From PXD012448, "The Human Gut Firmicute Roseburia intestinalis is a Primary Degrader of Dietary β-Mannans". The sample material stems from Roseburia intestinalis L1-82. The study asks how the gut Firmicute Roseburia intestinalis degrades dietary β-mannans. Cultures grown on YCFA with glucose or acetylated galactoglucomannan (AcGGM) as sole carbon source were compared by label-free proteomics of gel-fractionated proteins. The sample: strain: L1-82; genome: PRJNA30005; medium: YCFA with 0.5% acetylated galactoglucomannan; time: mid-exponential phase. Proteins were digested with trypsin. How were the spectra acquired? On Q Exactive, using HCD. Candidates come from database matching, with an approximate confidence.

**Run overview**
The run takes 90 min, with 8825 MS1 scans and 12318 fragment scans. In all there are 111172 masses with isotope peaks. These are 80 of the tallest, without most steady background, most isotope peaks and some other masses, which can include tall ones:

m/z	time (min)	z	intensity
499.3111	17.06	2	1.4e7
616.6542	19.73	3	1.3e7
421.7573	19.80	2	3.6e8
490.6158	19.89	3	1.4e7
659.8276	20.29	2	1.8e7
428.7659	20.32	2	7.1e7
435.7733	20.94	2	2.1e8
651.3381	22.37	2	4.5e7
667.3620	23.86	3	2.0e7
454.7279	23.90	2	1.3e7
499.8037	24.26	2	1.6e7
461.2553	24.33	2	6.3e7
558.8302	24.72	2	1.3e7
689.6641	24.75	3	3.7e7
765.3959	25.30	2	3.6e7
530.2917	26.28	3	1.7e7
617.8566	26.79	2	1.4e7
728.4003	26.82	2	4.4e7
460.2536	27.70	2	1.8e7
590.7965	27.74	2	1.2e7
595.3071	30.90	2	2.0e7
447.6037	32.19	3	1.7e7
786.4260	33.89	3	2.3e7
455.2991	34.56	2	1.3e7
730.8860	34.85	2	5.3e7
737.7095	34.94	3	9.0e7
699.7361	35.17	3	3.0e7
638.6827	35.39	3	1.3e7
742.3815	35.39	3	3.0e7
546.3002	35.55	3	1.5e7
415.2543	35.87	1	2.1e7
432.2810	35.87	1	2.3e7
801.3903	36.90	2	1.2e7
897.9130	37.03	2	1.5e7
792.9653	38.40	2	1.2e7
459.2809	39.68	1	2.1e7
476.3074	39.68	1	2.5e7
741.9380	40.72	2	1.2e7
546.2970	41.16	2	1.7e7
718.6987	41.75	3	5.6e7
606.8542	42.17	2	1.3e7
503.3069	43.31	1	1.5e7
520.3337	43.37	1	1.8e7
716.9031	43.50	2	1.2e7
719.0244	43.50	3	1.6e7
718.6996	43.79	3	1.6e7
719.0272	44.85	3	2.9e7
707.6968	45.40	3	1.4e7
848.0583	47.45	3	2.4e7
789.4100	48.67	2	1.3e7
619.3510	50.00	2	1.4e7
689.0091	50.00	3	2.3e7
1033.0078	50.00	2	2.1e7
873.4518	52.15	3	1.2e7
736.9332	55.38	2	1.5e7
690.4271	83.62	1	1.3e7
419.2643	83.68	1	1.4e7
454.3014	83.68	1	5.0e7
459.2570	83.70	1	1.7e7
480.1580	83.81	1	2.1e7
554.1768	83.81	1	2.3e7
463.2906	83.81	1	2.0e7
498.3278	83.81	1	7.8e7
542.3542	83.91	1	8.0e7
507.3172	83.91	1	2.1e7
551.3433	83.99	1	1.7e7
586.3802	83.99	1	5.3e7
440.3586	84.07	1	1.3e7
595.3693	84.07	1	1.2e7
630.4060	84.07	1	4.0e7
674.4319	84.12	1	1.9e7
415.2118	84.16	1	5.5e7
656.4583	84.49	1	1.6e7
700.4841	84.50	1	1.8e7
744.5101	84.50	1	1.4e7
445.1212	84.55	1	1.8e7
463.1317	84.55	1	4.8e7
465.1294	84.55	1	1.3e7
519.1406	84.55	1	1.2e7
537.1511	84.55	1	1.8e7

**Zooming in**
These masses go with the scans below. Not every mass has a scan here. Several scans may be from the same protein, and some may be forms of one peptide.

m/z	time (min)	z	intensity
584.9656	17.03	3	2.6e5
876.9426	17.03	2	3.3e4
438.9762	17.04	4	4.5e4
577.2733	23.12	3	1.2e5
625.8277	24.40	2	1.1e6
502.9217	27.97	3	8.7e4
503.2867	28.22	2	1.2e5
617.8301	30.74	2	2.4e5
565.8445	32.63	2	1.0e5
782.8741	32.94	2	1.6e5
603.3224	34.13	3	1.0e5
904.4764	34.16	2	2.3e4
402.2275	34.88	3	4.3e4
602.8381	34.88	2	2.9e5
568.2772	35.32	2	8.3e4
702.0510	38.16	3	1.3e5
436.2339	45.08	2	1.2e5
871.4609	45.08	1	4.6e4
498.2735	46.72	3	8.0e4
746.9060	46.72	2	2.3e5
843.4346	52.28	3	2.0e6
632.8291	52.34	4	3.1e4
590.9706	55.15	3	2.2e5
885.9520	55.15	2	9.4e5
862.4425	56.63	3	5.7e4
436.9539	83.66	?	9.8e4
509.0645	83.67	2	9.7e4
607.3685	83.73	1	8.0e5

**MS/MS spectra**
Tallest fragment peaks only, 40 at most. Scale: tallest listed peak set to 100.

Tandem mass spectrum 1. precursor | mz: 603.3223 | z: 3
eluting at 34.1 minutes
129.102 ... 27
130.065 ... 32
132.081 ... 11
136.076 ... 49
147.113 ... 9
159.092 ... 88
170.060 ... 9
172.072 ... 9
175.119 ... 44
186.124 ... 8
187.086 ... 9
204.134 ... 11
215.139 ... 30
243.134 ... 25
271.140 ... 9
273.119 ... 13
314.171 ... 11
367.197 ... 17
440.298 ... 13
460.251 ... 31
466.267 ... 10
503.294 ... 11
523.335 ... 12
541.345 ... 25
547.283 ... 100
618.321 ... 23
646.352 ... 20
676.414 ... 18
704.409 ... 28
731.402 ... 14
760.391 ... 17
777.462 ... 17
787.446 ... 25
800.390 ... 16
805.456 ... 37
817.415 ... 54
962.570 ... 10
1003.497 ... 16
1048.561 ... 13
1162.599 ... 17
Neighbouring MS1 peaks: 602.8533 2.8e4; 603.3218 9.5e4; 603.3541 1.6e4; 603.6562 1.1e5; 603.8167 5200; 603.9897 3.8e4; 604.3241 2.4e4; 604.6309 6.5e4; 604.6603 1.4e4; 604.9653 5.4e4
Identified fragments:
mz,ion
175.119,y1 +R
460.251,y4 +GID
547.283,y5 +S
646.352,y6 +V
760.391,y7 +N
817.415,y8 +G
1003.497,y9 +W
440.298,b4
541.345,b5 +T
704.409,b6 +Y
805.456,b7 +T
1048.561,b9 +WG
1162.599,b10 +N
273.119,y2-NH3
800.390,y8-NH3
523.335,b5-H2O
787.446,b7-H2O
676.414,a6
777.462,a7
172.072,int. GN
215.139,int. IT
271.140,int. GNV
136.076,immonium Y
159.092,immonium W
Match: RGLITYTWGNVSGIDR - secure, 99%

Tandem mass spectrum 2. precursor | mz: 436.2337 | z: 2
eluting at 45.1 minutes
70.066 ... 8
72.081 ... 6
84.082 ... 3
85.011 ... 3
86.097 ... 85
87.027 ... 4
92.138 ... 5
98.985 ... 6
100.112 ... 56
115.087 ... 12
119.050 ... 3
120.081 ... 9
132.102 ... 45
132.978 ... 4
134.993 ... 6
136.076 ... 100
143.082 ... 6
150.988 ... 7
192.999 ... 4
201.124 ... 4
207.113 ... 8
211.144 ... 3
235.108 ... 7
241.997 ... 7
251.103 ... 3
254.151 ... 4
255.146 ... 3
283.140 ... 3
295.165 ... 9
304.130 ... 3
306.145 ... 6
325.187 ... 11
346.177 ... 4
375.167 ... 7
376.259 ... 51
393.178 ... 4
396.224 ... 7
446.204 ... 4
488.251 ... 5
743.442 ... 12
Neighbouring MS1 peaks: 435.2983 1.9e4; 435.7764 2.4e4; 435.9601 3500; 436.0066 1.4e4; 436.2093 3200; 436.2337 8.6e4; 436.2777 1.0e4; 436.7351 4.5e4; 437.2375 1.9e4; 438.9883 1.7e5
Identified fragments:
mz,ion
132.102,y1 +L
295.165,y2 +Y
143.082,b2 +AA
306.145,b3 +Y
393.178,b4 +S
375.167,b4-H2O
488.251,b5-H2O
115.087,a2
201.124,int. SI
207.113,int. AY-CO
235.108,int. AY
251.103,int. YS
86.097,immonium L/I
136.076,immonium Y
Match: AAYSIAYL - secure, 98%

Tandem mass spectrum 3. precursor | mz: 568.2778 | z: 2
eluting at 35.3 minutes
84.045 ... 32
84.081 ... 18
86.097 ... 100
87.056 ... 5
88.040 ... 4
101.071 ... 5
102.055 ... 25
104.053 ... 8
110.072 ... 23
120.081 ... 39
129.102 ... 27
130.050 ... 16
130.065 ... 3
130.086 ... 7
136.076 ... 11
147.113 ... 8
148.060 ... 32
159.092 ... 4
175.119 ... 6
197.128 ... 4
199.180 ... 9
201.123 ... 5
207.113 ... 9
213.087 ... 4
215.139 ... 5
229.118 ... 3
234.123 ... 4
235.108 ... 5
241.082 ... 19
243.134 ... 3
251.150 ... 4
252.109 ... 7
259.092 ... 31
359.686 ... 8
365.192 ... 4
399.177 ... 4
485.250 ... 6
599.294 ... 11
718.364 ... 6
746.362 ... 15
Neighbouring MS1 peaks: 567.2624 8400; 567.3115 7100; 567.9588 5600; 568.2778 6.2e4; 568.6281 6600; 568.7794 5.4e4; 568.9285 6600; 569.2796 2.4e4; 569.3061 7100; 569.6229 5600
Identified fragments:
mz,ion
148.060,y1 +E
235.108,b2 +SF
485.250,b4 +IH
599.294,b5 +N
746.362,b6 +F
130.050,y1-H2O
259.092,y2-H2O
234.123,b4-H2O^2+
207.113,a2
718.364,a6
215.139,int. IE-CO
243.134,int. IE
251.150,int. IH
252.109,int. HN
365.192,int. IHN
399.177,int. HNF
84.045,immonium E-H2O
86.097,immonium L/I
87.056,immonium N
102.055,immonium E
110.072,immonium H
120.081,immonium F
Match: SFIHNFIEE - secure, 99%

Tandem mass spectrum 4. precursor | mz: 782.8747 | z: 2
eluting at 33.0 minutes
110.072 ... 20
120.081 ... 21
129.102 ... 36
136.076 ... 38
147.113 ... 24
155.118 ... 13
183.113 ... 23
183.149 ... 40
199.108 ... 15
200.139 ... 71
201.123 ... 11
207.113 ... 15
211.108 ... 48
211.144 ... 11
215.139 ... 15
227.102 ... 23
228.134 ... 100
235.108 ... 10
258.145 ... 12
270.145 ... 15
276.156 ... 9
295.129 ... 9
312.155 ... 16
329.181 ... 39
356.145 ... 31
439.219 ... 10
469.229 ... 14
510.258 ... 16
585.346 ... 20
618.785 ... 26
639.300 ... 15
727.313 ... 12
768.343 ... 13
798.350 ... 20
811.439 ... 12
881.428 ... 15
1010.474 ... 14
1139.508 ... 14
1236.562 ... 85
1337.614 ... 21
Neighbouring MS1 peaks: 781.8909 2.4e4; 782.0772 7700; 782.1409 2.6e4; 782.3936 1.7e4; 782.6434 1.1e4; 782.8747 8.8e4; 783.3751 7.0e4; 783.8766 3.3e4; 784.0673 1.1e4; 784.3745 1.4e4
Identified fragments:
mz,ion
147.113,y1 +K
276.156,y2 +E
439.219,y3 +Y
510.258,y4 +A
639.300,y5 +E
768.343,y6 +E
881.428,y7 +I
1010.474,y8 +E
1139.508,y9 +E
1236.562,y10 +P
618.785,y10^2+
1337.614,y11 +T
228.134,b2 +NL
329.181,b3 +T
129.102,y1-H2O
258.145,y2-H2O
211.108,b2-NH3
312.155,b3-NH3
200.139,a2
199.108,int. TP
207.113,int. AY-CO
215.139,int. LT
227.102,int. PE
235.108,int. AY
356.145,int. PEE
469.229,int. PEEI
727.313,int. PEEIEE
136.076,immonium Y
Match: NLTPEEIEEAYEK - secure, 99%

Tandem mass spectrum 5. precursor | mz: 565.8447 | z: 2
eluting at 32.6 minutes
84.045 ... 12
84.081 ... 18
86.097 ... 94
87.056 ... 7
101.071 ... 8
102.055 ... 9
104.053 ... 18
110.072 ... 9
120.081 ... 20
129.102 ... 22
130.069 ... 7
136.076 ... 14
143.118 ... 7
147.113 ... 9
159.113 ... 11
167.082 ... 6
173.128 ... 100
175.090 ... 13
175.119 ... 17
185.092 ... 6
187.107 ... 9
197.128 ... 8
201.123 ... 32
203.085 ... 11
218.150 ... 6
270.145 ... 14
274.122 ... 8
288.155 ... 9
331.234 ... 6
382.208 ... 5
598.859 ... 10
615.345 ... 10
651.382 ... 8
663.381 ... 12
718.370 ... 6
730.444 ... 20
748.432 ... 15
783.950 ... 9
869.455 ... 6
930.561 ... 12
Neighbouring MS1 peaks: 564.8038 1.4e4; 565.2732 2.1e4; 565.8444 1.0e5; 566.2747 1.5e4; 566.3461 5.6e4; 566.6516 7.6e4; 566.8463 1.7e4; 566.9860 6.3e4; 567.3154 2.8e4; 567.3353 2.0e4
Identified fragments:
mz,ion
147.113,y1 +K
218.150,y2 +A
331.234,y3 +I
730.444,y8
930.561,y10 +SI
201.123,b2 +SI
288.155,b3 +S
129.102,y1-H2O
270.145,b3-H2O
173.128,a2
84.081,immonium K-NH3
86.097,immonium L/I
Match: SISIGAASIIAK - secure, 99%

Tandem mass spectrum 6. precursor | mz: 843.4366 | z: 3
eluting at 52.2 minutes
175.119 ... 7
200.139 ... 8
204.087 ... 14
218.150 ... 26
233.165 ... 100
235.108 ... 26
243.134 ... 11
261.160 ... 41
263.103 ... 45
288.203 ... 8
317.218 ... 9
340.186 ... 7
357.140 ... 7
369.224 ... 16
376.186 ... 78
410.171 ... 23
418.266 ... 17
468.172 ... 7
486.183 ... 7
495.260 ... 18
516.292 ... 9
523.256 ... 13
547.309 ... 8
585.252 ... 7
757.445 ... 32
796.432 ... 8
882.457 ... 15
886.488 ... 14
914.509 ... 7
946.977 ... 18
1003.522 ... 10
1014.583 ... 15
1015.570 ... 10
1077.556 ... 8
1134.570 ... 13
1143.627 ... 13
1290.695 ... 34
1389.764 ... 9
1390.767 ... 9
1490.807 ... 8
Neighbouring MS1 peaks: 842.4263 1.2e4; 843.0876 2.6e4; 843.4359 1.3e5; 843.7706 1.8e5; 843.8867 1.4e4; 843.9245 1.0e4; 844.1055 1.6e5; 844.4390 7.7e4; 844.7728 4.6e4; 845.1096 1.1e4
Identified fragments:
mz,ion
218.150,y2 +AK
317.218,y3 +V
418.266,y4 +T
547.309,y5 +E
757.445,y7 +PL
886.488,y8 +E
1014.583,y9 +K
1143.627,y10 +E
1290.695,y11 +F
1389.764,y12 +V
1490.807,y13 +T
796.432,y14^2+ +T
882.457,y16^2+ +GD
946.977,y17^2+ +E
1003.522,y18^2+ +I
1134.570,y20^2+ +DF
261.160,b2 +IF
376.186,b3 +D
523.256,b4 +F
200.139,y2-H2O
233.165,a2
495.260,a4
235.108,int. FD-CO
243.134,int. IE
263.103,int. FD
340.186,int. EPL
410.171,int. FDF
1390.767,y12 iso1
Match: IFDFIEGDTTVFEKEPLETVAK - secure, 99%

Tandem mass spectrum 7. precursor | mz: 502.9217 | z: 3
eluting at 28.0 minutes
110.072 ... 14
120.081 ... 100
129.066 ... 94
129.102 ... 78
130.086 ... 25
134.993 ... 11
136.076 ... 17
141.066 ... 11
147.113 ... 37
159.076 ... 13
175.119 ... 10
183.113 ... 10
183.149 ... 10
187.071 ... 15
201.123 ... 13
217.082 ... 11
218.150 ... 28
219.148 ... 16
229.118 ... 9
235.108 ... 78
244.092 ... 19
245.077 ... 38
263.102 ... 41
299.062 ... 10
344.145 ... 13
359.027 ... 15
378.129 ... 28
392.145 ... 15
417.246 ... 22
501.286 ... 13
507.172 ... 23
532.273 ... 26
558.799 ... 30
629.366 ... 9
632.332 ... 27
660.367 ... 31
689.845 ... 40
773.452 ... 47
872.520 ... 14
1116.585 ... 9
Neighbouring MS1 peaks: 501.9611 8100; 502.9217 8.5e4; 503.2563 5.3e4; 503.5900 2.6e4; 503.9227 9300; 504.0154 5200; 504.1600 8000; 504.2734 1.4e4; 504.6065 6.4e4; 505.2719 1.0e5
Identified fragments:
mz,ion
147.113,y1 +K
218.150,y2 +A
417.246,y4 +AQ
532.273,y5 +D
660.367,y6 +K
773.452,y7 +L
872.520,y8 +V
501.286,y9^2+ +E
1116.585,y10 +D
558.799,y10^2+
632.332,y11^2+ +F
689.845,y12^2+ +D
129.066,b2 +GA
244.092,b3 +D
129.102,y1-H2O
130.086,y1-NH3
201.123,y2-NH3
159.076,int. AD-CO
187.071,int. AD
217.082,int. DE-CO
229.118,int. EV
235.108,int. DF-CO
245.077,int. DE
263.102,int. DF
344.145,int. DEV
378.129,int. DFD
392.145,int. FDE
507.172,int. DFDE
120.081,immonium F
Match: GADFDEVLKDAQAK - secure, 99%

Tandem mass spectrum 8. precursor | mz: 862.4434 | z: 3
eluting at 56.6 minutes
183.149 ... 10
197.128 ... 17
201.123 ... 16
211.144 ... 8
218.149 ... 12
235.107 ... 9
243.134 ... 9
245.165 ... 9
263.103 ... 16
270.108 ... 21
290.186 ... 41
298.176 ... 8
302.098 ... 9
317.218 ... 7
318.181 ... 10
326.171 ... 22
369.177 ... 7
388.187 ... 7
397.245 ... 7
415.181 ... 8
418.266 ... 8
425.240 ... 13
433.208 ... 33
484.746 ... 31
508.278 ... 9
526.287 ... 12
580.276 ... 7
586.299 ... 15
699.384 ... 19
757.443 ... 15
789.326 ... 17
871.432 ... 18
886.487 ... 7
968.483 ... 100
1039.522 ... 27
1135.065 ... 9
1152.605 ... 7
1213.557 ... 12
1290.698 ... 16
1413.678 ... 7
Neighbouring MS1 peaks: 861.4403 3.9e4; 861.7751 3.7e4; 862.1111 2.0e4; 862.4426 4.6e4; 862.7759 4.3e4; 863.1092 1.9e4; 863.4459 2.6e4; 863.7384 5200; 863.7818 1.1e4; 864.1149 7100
Identified fragments:
mz,ion
218.149,y2 +AK
317.218,y3 +V
418.266,y4 +T
757.443,y7 +PLE
886.487,y8 +E
1290.698,y11 +FEK
318.181,b2 +[Carbamidomethyl]-IF
433.208,b3 +D
580.276,b4 +F
201.123,y2-NH3
290.186,a2
302.098,int. EGD
415.181,int. IEGD
Match: [Carbamidomethyl]-IFDFIEGDTTVFEKEPLETVAK - uncertain, 40%

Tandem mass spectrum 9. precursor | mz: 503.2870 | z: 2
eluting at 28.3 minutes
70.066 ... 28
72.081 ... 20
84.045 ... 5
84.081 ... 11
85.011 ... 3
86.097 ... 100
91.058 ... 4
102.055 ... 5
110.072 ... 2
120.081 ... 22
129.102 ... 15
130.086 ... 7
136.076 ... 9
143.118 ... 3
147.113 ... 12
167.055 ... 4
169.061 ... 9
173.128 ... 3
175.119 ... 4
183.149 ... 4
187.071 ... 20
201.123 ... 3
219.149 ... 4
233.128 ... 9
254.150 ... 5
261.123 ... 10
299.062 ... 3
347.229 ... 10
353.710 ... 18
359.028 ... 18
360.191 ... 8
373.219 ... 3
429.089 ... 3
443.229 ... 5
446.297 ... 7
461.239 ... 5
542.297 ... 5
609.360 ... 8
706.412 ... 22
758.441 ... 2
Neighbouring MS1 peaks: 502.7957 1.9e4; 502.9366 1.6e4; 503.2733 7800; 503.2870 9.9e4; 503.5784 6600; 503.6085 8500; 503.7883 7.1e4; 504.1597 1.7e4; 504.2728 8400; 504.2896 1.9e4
Identified fragments:
mz,ion
147.113,y1 +K
347.229,y3 +TV
446.297,y4 +V
609.360,y5 +Y
706.412,y6 +P
353.710,y6^2+
187.071,b2 +EG
129.102,y1-H2O
130.086,y1-NH3
169.061,b2-H2O
102.055,a1
173.128,int. VT-CO
201.123,int. VT
233.128,int. PY-CO
261.123,int. PY
360.191,int. PYV
461.239,int. PYVT
70.066,immonium P
72.081,immonium V
84.045,immonium E-H2O
84.081,immonium K-NH3
86.097,immonium L/I
136.076,immonium Y
Match: EGIPYVTVK - secure, 99%

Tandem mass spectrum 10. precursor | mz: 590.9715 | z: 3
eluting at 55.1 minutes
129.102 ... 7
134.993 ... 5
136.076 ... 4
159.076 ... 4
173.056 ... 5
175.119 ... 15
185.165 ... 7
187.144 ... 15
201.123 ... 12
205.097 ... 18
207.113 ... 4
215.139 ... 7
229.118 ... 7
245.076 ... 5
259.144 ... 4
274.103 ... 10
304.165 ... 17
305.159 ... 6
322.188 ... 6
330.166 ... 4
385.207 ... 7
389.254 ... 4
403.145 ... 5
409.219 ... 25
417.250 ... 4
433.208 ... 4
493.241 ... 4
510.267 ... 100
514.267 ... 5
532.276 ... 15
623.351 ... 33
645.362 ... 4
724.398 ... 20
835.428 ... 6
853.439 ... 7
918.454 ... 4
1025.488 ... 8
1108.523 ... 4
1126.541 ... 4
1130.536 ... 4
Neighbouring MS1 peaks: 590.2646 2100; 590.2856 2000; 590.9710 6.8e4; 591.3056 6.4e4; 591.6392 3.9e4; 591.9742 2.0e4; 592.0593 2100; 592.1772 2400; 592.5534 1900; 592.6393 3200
Identified fragments:
mz,ion
175.119,y1 +R
322.188,y2 +F
409.219,y3 +S
510.267,y4 +T
623.351,y5 +I
724.398,y6 +T
853.439,y7 +E
1025.488,y9 +GD
1126.541,y10 +T
205.097,b2 +FG
304.165,b3 +V
417.250,b4 +L
532.276,b5 +D
645.362,b6 +I
918.454,b9 +TGD
305.159,y2-NH3
493.241,y4-NH3
835.428,y7-H2O
1108.523,y10-H2O
514.267,b5-H2O
1130.536,b11-H2O
389.254,a4
159.076,int. TG
173.056,int. GD
187.144,int. IT-CO
201.123,int. LD-CO
215.139,int. IT
229.118,int. LD
245.076,int. DE
274.103,int. TGD
330.166,int. DIT
385.207,int. GVLD
403.145,int. TGDE
Match: FGVLDITGDETITSFR - secure, 99%

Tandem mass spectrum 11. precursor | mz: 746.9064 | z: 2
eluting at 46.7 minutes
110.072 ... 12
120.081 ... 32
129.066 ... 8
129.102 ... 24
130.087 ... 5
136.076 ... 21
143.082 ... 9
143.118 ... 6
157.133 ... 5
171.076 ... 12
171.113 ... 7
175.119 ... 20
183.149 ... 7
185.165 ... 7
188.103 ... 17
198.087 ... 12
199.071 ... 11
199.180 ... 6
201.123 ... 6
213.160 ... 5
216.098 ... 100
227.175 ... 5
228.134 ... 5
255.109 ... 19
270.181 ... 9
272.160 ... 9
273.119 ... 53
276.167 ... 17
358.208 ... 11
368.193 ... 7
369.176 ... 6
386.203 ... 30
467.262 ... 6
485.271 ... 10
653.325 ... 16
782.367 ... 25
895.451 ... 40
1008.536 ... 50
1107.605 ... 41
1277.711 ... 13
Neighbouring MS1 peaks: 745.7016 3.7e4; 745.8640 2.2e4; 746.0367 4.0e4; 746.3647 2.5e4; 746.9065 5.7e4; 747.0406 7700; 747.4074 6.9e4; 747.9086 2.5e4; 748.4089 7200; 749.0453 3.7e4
Identified fragments:
mz,ion
175.119,y1 +R
276.167,y2 +T
653.325,y5 +TFE
782.367,y6 +E
895.451,y7 +I
1008.536,y8 +I
1107.605,y9 +V
1277.711,y11 +GL
216.098,b2 +NT
273.119,b3 +G
386.203,b4 +L
485.271,b5 +V
198.087,b2-H2O
199.071,b2-NH3
255.109,b3-H2O
368.193,b4-H2O
369.176,b4-NH3
467.262,b5-H2O
188.103,a2
358.208,a4
143.118,int. GL-CO
171.113,int. GL
185.165,int. LV-CO
199.180,int. II-CO
213.160,int. LV
227.175,int. II
270.181,int. GLV
272.160,int. TGL
120.081,immonium F
Match: NTGLVIIETFETR - secure, 99%

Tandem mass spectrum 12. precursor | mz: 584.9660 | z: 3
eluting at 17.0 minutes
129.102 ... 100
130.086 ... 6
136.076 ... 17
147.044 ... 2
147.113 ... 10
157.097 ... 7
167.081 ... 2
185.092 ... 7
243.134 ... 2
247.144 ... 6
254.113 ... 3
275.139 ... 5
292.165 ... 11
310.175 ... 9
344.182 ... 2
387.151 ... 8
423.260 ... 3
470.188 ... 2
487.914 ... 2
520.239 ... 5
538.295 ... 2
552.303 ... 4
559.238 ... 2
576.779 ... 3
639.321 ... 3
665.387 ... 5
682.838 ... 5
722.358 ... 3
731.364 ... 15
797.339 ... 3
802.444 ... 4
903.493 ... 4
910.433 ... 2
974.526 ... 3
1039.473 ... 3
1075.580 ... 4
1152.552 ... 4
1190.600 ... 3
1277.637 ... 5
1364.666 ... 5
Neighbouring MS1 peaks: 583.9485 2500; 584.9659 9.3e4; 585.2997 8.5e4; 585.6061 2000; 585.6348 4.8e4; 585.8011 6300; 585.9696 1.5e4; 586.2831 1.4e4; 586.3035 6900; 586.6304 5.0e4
Identified fragments:
mz,ion
147.113,y1 +K
310.175,y2 +Y
423.260,y3 +L
552.303,y4 +E
665.387,y5 +I
802.444,y6 +H
903.493,y7 +T
974.526,y8 +A
1075.580,y9 +T
538.295,y9^2+
1190.600,y10 +D
1277.637,y11 +S
639.321,y11^2+
1364.666,y12 +S
682.838,y12^2+
731.364,y13^2+ +P
487.914,y13^3+
292.165,b2 +YK
722.358,b13^2+
129.102,y1-H2O
130.086,y1-NH3
275.139,b2-NH3
157.097,int. PS-CO
167.081,int. PS-H2O
185.092,int. PS
243.134,int. IE
387.151,int. PSSD
559.238,int. PSSDTA
136.076,immonium Y
Match: YKPSSDTATHIELYK - secure, 99%

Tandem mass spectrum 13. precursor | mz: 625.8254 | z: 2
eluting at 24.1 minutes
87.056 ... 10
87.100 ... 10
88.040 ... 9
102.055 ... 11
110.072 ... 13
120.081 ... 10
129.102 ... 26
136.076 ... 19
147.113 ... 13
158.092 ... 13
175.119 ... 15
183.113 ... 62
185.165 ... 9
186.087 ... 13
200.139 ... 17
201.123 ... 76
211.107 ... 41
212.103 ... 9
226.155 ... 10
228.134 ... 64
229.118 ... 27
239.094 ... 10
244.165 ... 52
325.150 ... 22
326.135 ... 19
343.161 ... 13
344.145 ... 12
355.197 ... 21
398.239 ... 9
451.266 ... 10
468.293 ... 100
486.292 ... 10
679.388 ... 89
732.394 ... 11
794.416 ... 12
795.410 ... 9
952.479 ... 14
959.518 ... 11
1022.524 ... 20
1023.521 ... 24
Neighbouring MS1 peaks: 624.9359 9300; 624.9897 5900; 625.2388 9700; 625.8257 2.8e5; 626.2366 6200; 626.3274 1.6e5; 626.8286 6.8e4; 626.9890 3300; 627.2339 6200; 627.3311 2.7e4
Identified fragments:
mz,ion
147.113,y1 +K
244.165,y2 +P
486.292,y4 +LE
732.394,y6 +M[Oxidation]V
952.479,y8 +GY
1023.521,y9 +A
228.134,b2 +IN
129.102,y1-H2O
226.155,y2-H2O
355.197,y3-H2O
959.518,y9-CH4SO
211.107,b2-NH3
200.139,a2
87.056,immonium N
102.055,immonium E
136.076,immonium Y
Match: INAGYM[Oxidation]VLEPK - secure, 99%

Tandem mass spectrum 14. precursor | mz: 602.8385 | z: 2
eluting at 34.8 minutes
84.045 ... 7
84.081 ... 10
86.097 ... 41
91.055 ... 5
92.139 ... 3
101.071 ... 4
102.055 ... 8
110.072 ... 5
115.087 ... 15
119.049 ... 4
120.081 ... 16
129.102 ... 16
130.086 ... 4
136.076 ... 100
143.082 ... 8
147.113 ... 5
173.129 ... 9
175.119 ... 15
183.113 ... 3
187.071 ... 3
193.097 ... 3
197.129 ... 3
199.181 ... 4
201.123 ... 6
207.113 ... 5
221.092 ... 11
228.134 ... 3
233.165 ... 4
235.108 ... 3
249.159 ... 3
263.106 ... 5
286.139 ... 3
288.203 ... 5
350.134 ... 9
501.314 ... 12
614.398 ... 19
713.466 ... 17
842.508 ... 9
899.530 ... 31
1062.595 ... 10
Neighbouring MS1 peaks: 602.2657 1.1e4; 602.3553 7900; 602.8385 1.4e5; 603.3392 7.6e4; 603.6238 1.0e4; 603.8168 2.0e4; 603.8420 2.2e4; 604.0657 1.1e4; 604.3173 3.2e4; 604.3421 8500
Identified fragments:
mz,ion
175.119,y1 +R
288.203,y2 +I
501.314,y4 +NV
614.398,y5 +L
713.466,y6 +V
842.508,y7 +E
899.530,y8 +G
1062.595,y9 +Y
143.082,b2 +AA
115.087,a2
187.071,int. GE
193.097,int. YG-CO
207.113,int. AY-CO
221.092,int. YG
228.134,int. LN
235.108,int. AY
286.139,int. GEV
350.134,int. YGE
84.045,immonium E-H2O
86.097,immonium L/I
102.055,immonium E
136.076,immonium Y
Match: AAYGEVLNVIR - secure, 99%

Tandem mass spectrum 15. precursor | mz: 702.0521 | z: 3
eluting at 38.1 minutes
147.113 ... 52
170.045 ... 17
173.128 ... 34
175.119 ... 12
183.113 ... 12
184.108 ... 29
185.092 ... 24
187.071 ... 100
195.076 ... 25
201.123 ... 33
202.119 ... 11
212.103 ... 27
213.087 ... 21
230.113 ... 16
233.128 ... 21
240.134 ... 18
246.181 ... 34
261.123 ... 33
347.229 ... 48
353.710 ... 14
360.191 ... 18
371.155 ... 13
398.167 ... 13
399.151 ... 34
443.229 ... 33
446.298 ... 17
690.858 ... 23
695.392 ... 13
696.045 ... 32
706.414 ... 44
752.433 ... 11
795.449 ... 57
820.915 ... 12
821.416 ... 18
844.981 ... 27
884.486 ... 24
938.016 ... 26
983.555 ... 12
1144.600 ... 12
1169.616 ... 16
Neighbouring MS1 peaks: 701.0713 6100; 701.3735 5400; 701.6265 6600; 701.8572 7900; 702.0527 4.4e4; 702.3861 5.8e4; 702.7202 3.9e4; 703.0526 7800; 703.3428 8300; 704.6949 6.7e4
Relative to scan 9, the neutral mass is about 1098.58 Da heavier. Recurring here: that scan's y1, y3, y4, y6 and y6^2+.
Identified fragments:
mz,ion
147.113,y1 +K
246.181,y2 +V
347.229,y3 +T
446.298,y4 +V
706.414,y6 +PY
353.710,y6^2+
695.392,y12^2+
795.449,y14^2+ +SL
844.981,y15^2+ +V
938.016,y17^2+ +GE
230.113,b2 +QT
212.103,b2-H2O
213.087,b2-NH3
398.167,b4-H2O
399.151,b4-NH3
690.858,b13-H2O^2+
820.915,b15-H2O^2+
821.416,b15-NH3^2+
202.119,a2
696.045,precursor-H2O^3+
173.128,int. SL-CO
183.113,int. SL-H2O
187.071,int. GE
201.123,int. SL
233.128,int. PY-CO
261.123,int. PY
360.191,int. PYV
Match: QTGEVSLLDREGIPYVTVK - secure, 99%

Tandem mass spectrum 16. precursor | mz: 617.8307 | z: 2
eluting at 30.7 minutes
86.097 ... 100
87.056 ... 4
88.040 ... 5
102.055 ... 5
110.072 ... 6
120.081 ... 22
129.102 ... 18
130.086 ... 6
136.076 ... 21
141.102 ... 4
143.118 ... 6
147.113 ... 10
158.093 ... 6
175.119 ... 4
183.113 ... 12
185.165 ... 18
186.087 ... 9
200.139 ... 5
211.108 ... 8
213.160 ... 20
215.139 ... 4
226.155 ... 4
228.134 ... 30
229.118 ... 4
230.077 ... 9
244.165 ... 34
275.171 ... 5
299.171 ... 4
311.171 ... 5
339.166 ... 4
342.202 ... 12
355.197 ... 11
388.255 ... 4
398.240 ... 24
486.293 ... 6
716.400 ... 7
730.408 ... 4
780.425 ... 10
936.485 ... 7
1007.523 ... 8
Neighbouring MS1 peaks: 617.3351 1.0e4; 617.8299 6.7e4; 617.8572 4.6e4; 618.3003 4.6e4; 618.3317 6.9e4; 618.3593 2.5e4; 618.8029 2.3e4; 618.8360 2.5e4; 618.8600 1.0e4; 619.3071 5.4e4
Relative to scan 13, this peptide measures about 15.99 Da lighter. Shared peaks include scan 13's b2, y1, y2 and y4. Shifted by that mass: that scan's y6 to 716.400, y8 to 936.485, y9 to 1007.523.
Identified fragments:
mz,ion
147.113,y1 +K
244.165,y2 +P
486.293,y4 +LE
716.400,y6 +MV
936.485,y8 +GY
1007.523,y9 +A
228.134,b2 +IN
299.171,b3 +A
129.102,y1-H2O
130.086,y1-NH3
226.155,y2-H2O
355.197,y3-H2O
211.108,b2-NH3
339.166,b4-NH3
200.139,a2
158.093,int. NA-CO
185.165,int. VL-CO
186.087,int. NA
213.160,int. VL
342.202,int. VLE
86.097,immonium L/I
87.056,immonium N
102.055,immonium E
136.076,immonium Y
Match: INAGYMVLEPK - secure, 99%

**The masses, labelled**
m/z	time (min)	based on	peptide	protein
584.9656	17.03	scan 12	YKPSSDTATHIELYK	ulaF
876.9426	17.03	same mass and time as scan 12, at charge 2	YKPSSDTATHIELYK	ulaF
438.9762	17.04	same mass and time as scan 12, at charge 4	YKPSSDTATHIELYK	ulaF
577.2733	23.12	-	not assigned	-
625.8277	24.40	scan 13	INAGYM[Oxidation]VLEPK	rfbF
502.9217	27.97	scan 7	GADFDEVLKDAQAK	hom
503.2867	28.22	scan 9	EGIPYVTVK	Aldose 1-epimerase (C7G8X7)
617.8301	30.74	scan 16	INAGYMVLEPK	rfbF
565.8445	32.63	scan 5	SISIGAASIIAK	rnhB
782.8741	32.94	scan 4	NLTPEEIEEAYEK	ulaF
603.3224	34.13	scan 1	RGLITYTWGNVSGIDR	ulaF
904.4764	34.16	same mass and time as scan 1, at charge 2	RGLITYTWGNVSGIDR	ulaF
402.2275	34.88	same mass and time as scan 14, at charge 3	AAYGEVLNVIR	hom
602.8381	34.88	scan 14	AAYGEVLNVIR	hom
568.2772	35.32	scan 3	SFIHNFIEE	rnhB
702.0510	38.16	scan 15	QTGEVSLLDREGIPYVTVK	Aldose 1-epimerase (C7G8X7)
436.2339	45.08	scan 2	AAYSIAYL	Aldose 1-epimerase (C7G8X7)
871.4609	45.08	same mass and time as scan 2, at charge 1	AAYSIAYL	Aldose 1-epimerase (C7G8X7)
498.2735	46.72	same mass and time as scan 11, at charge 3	NTGLVIIETFETR	ulaF
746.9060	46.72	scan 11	NTGLVIIETFETR	ulaF
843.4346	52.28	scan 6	IFDFIEGDTTVFEKEPLETVAK	rfbF
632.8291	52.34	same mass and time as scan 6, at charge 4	IFDFIEGDTTVFEKEPLETVAK	rfbF
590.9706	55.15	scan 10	FGVLDITGDETITSFR	rfbF
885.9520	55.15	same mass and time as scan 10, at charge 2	FGVLDITGDETITSFR	rfbF
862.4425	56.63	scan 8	[Carbamidomethyl]-IFDFIEGDTTVFEKEPLETVAK (only a guess)	rfbF, if the peptide is right
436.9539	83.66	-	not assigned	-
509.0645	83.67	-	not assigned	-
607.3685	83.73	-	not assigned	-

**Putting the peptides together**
- Scans 1, 4, 11 and 12: 4 peptides of L-ribulose-5-phosphate 4-epimerase (ulaF, C7GDL6). These scans cover residues 19-34, 70-84 and 130-155 of its 231 residues.
- Scans 2, 9 and 15: 3 peptides of Aldose 1-epimerase (ROSINTL182_06353, C7G8X7). These scans cover residues 223-241 and 295-302 of its 302 residues.
- Scans 3 and 5: 2 peptides of Ribonuclease HII (rnhB, A0AAQ2UDH7). These scans cover residues 215-226 and 272-280 of its 280 residues.
- Scans 6, 10, 13 and 16: 3 peptides of Glucose-1-phosphate cytidylyltransferase (rfbF, C7G9D9). These scans cover residues 161-176 and 186-218 of its 258 residues. Scan 8 may belong here too.
- Scans 7 and 14: 2 peptides of Homoserine dehydrogenase (hom, C7G593). These scans cover residues 167-180 and 388-398 of its 400 residues.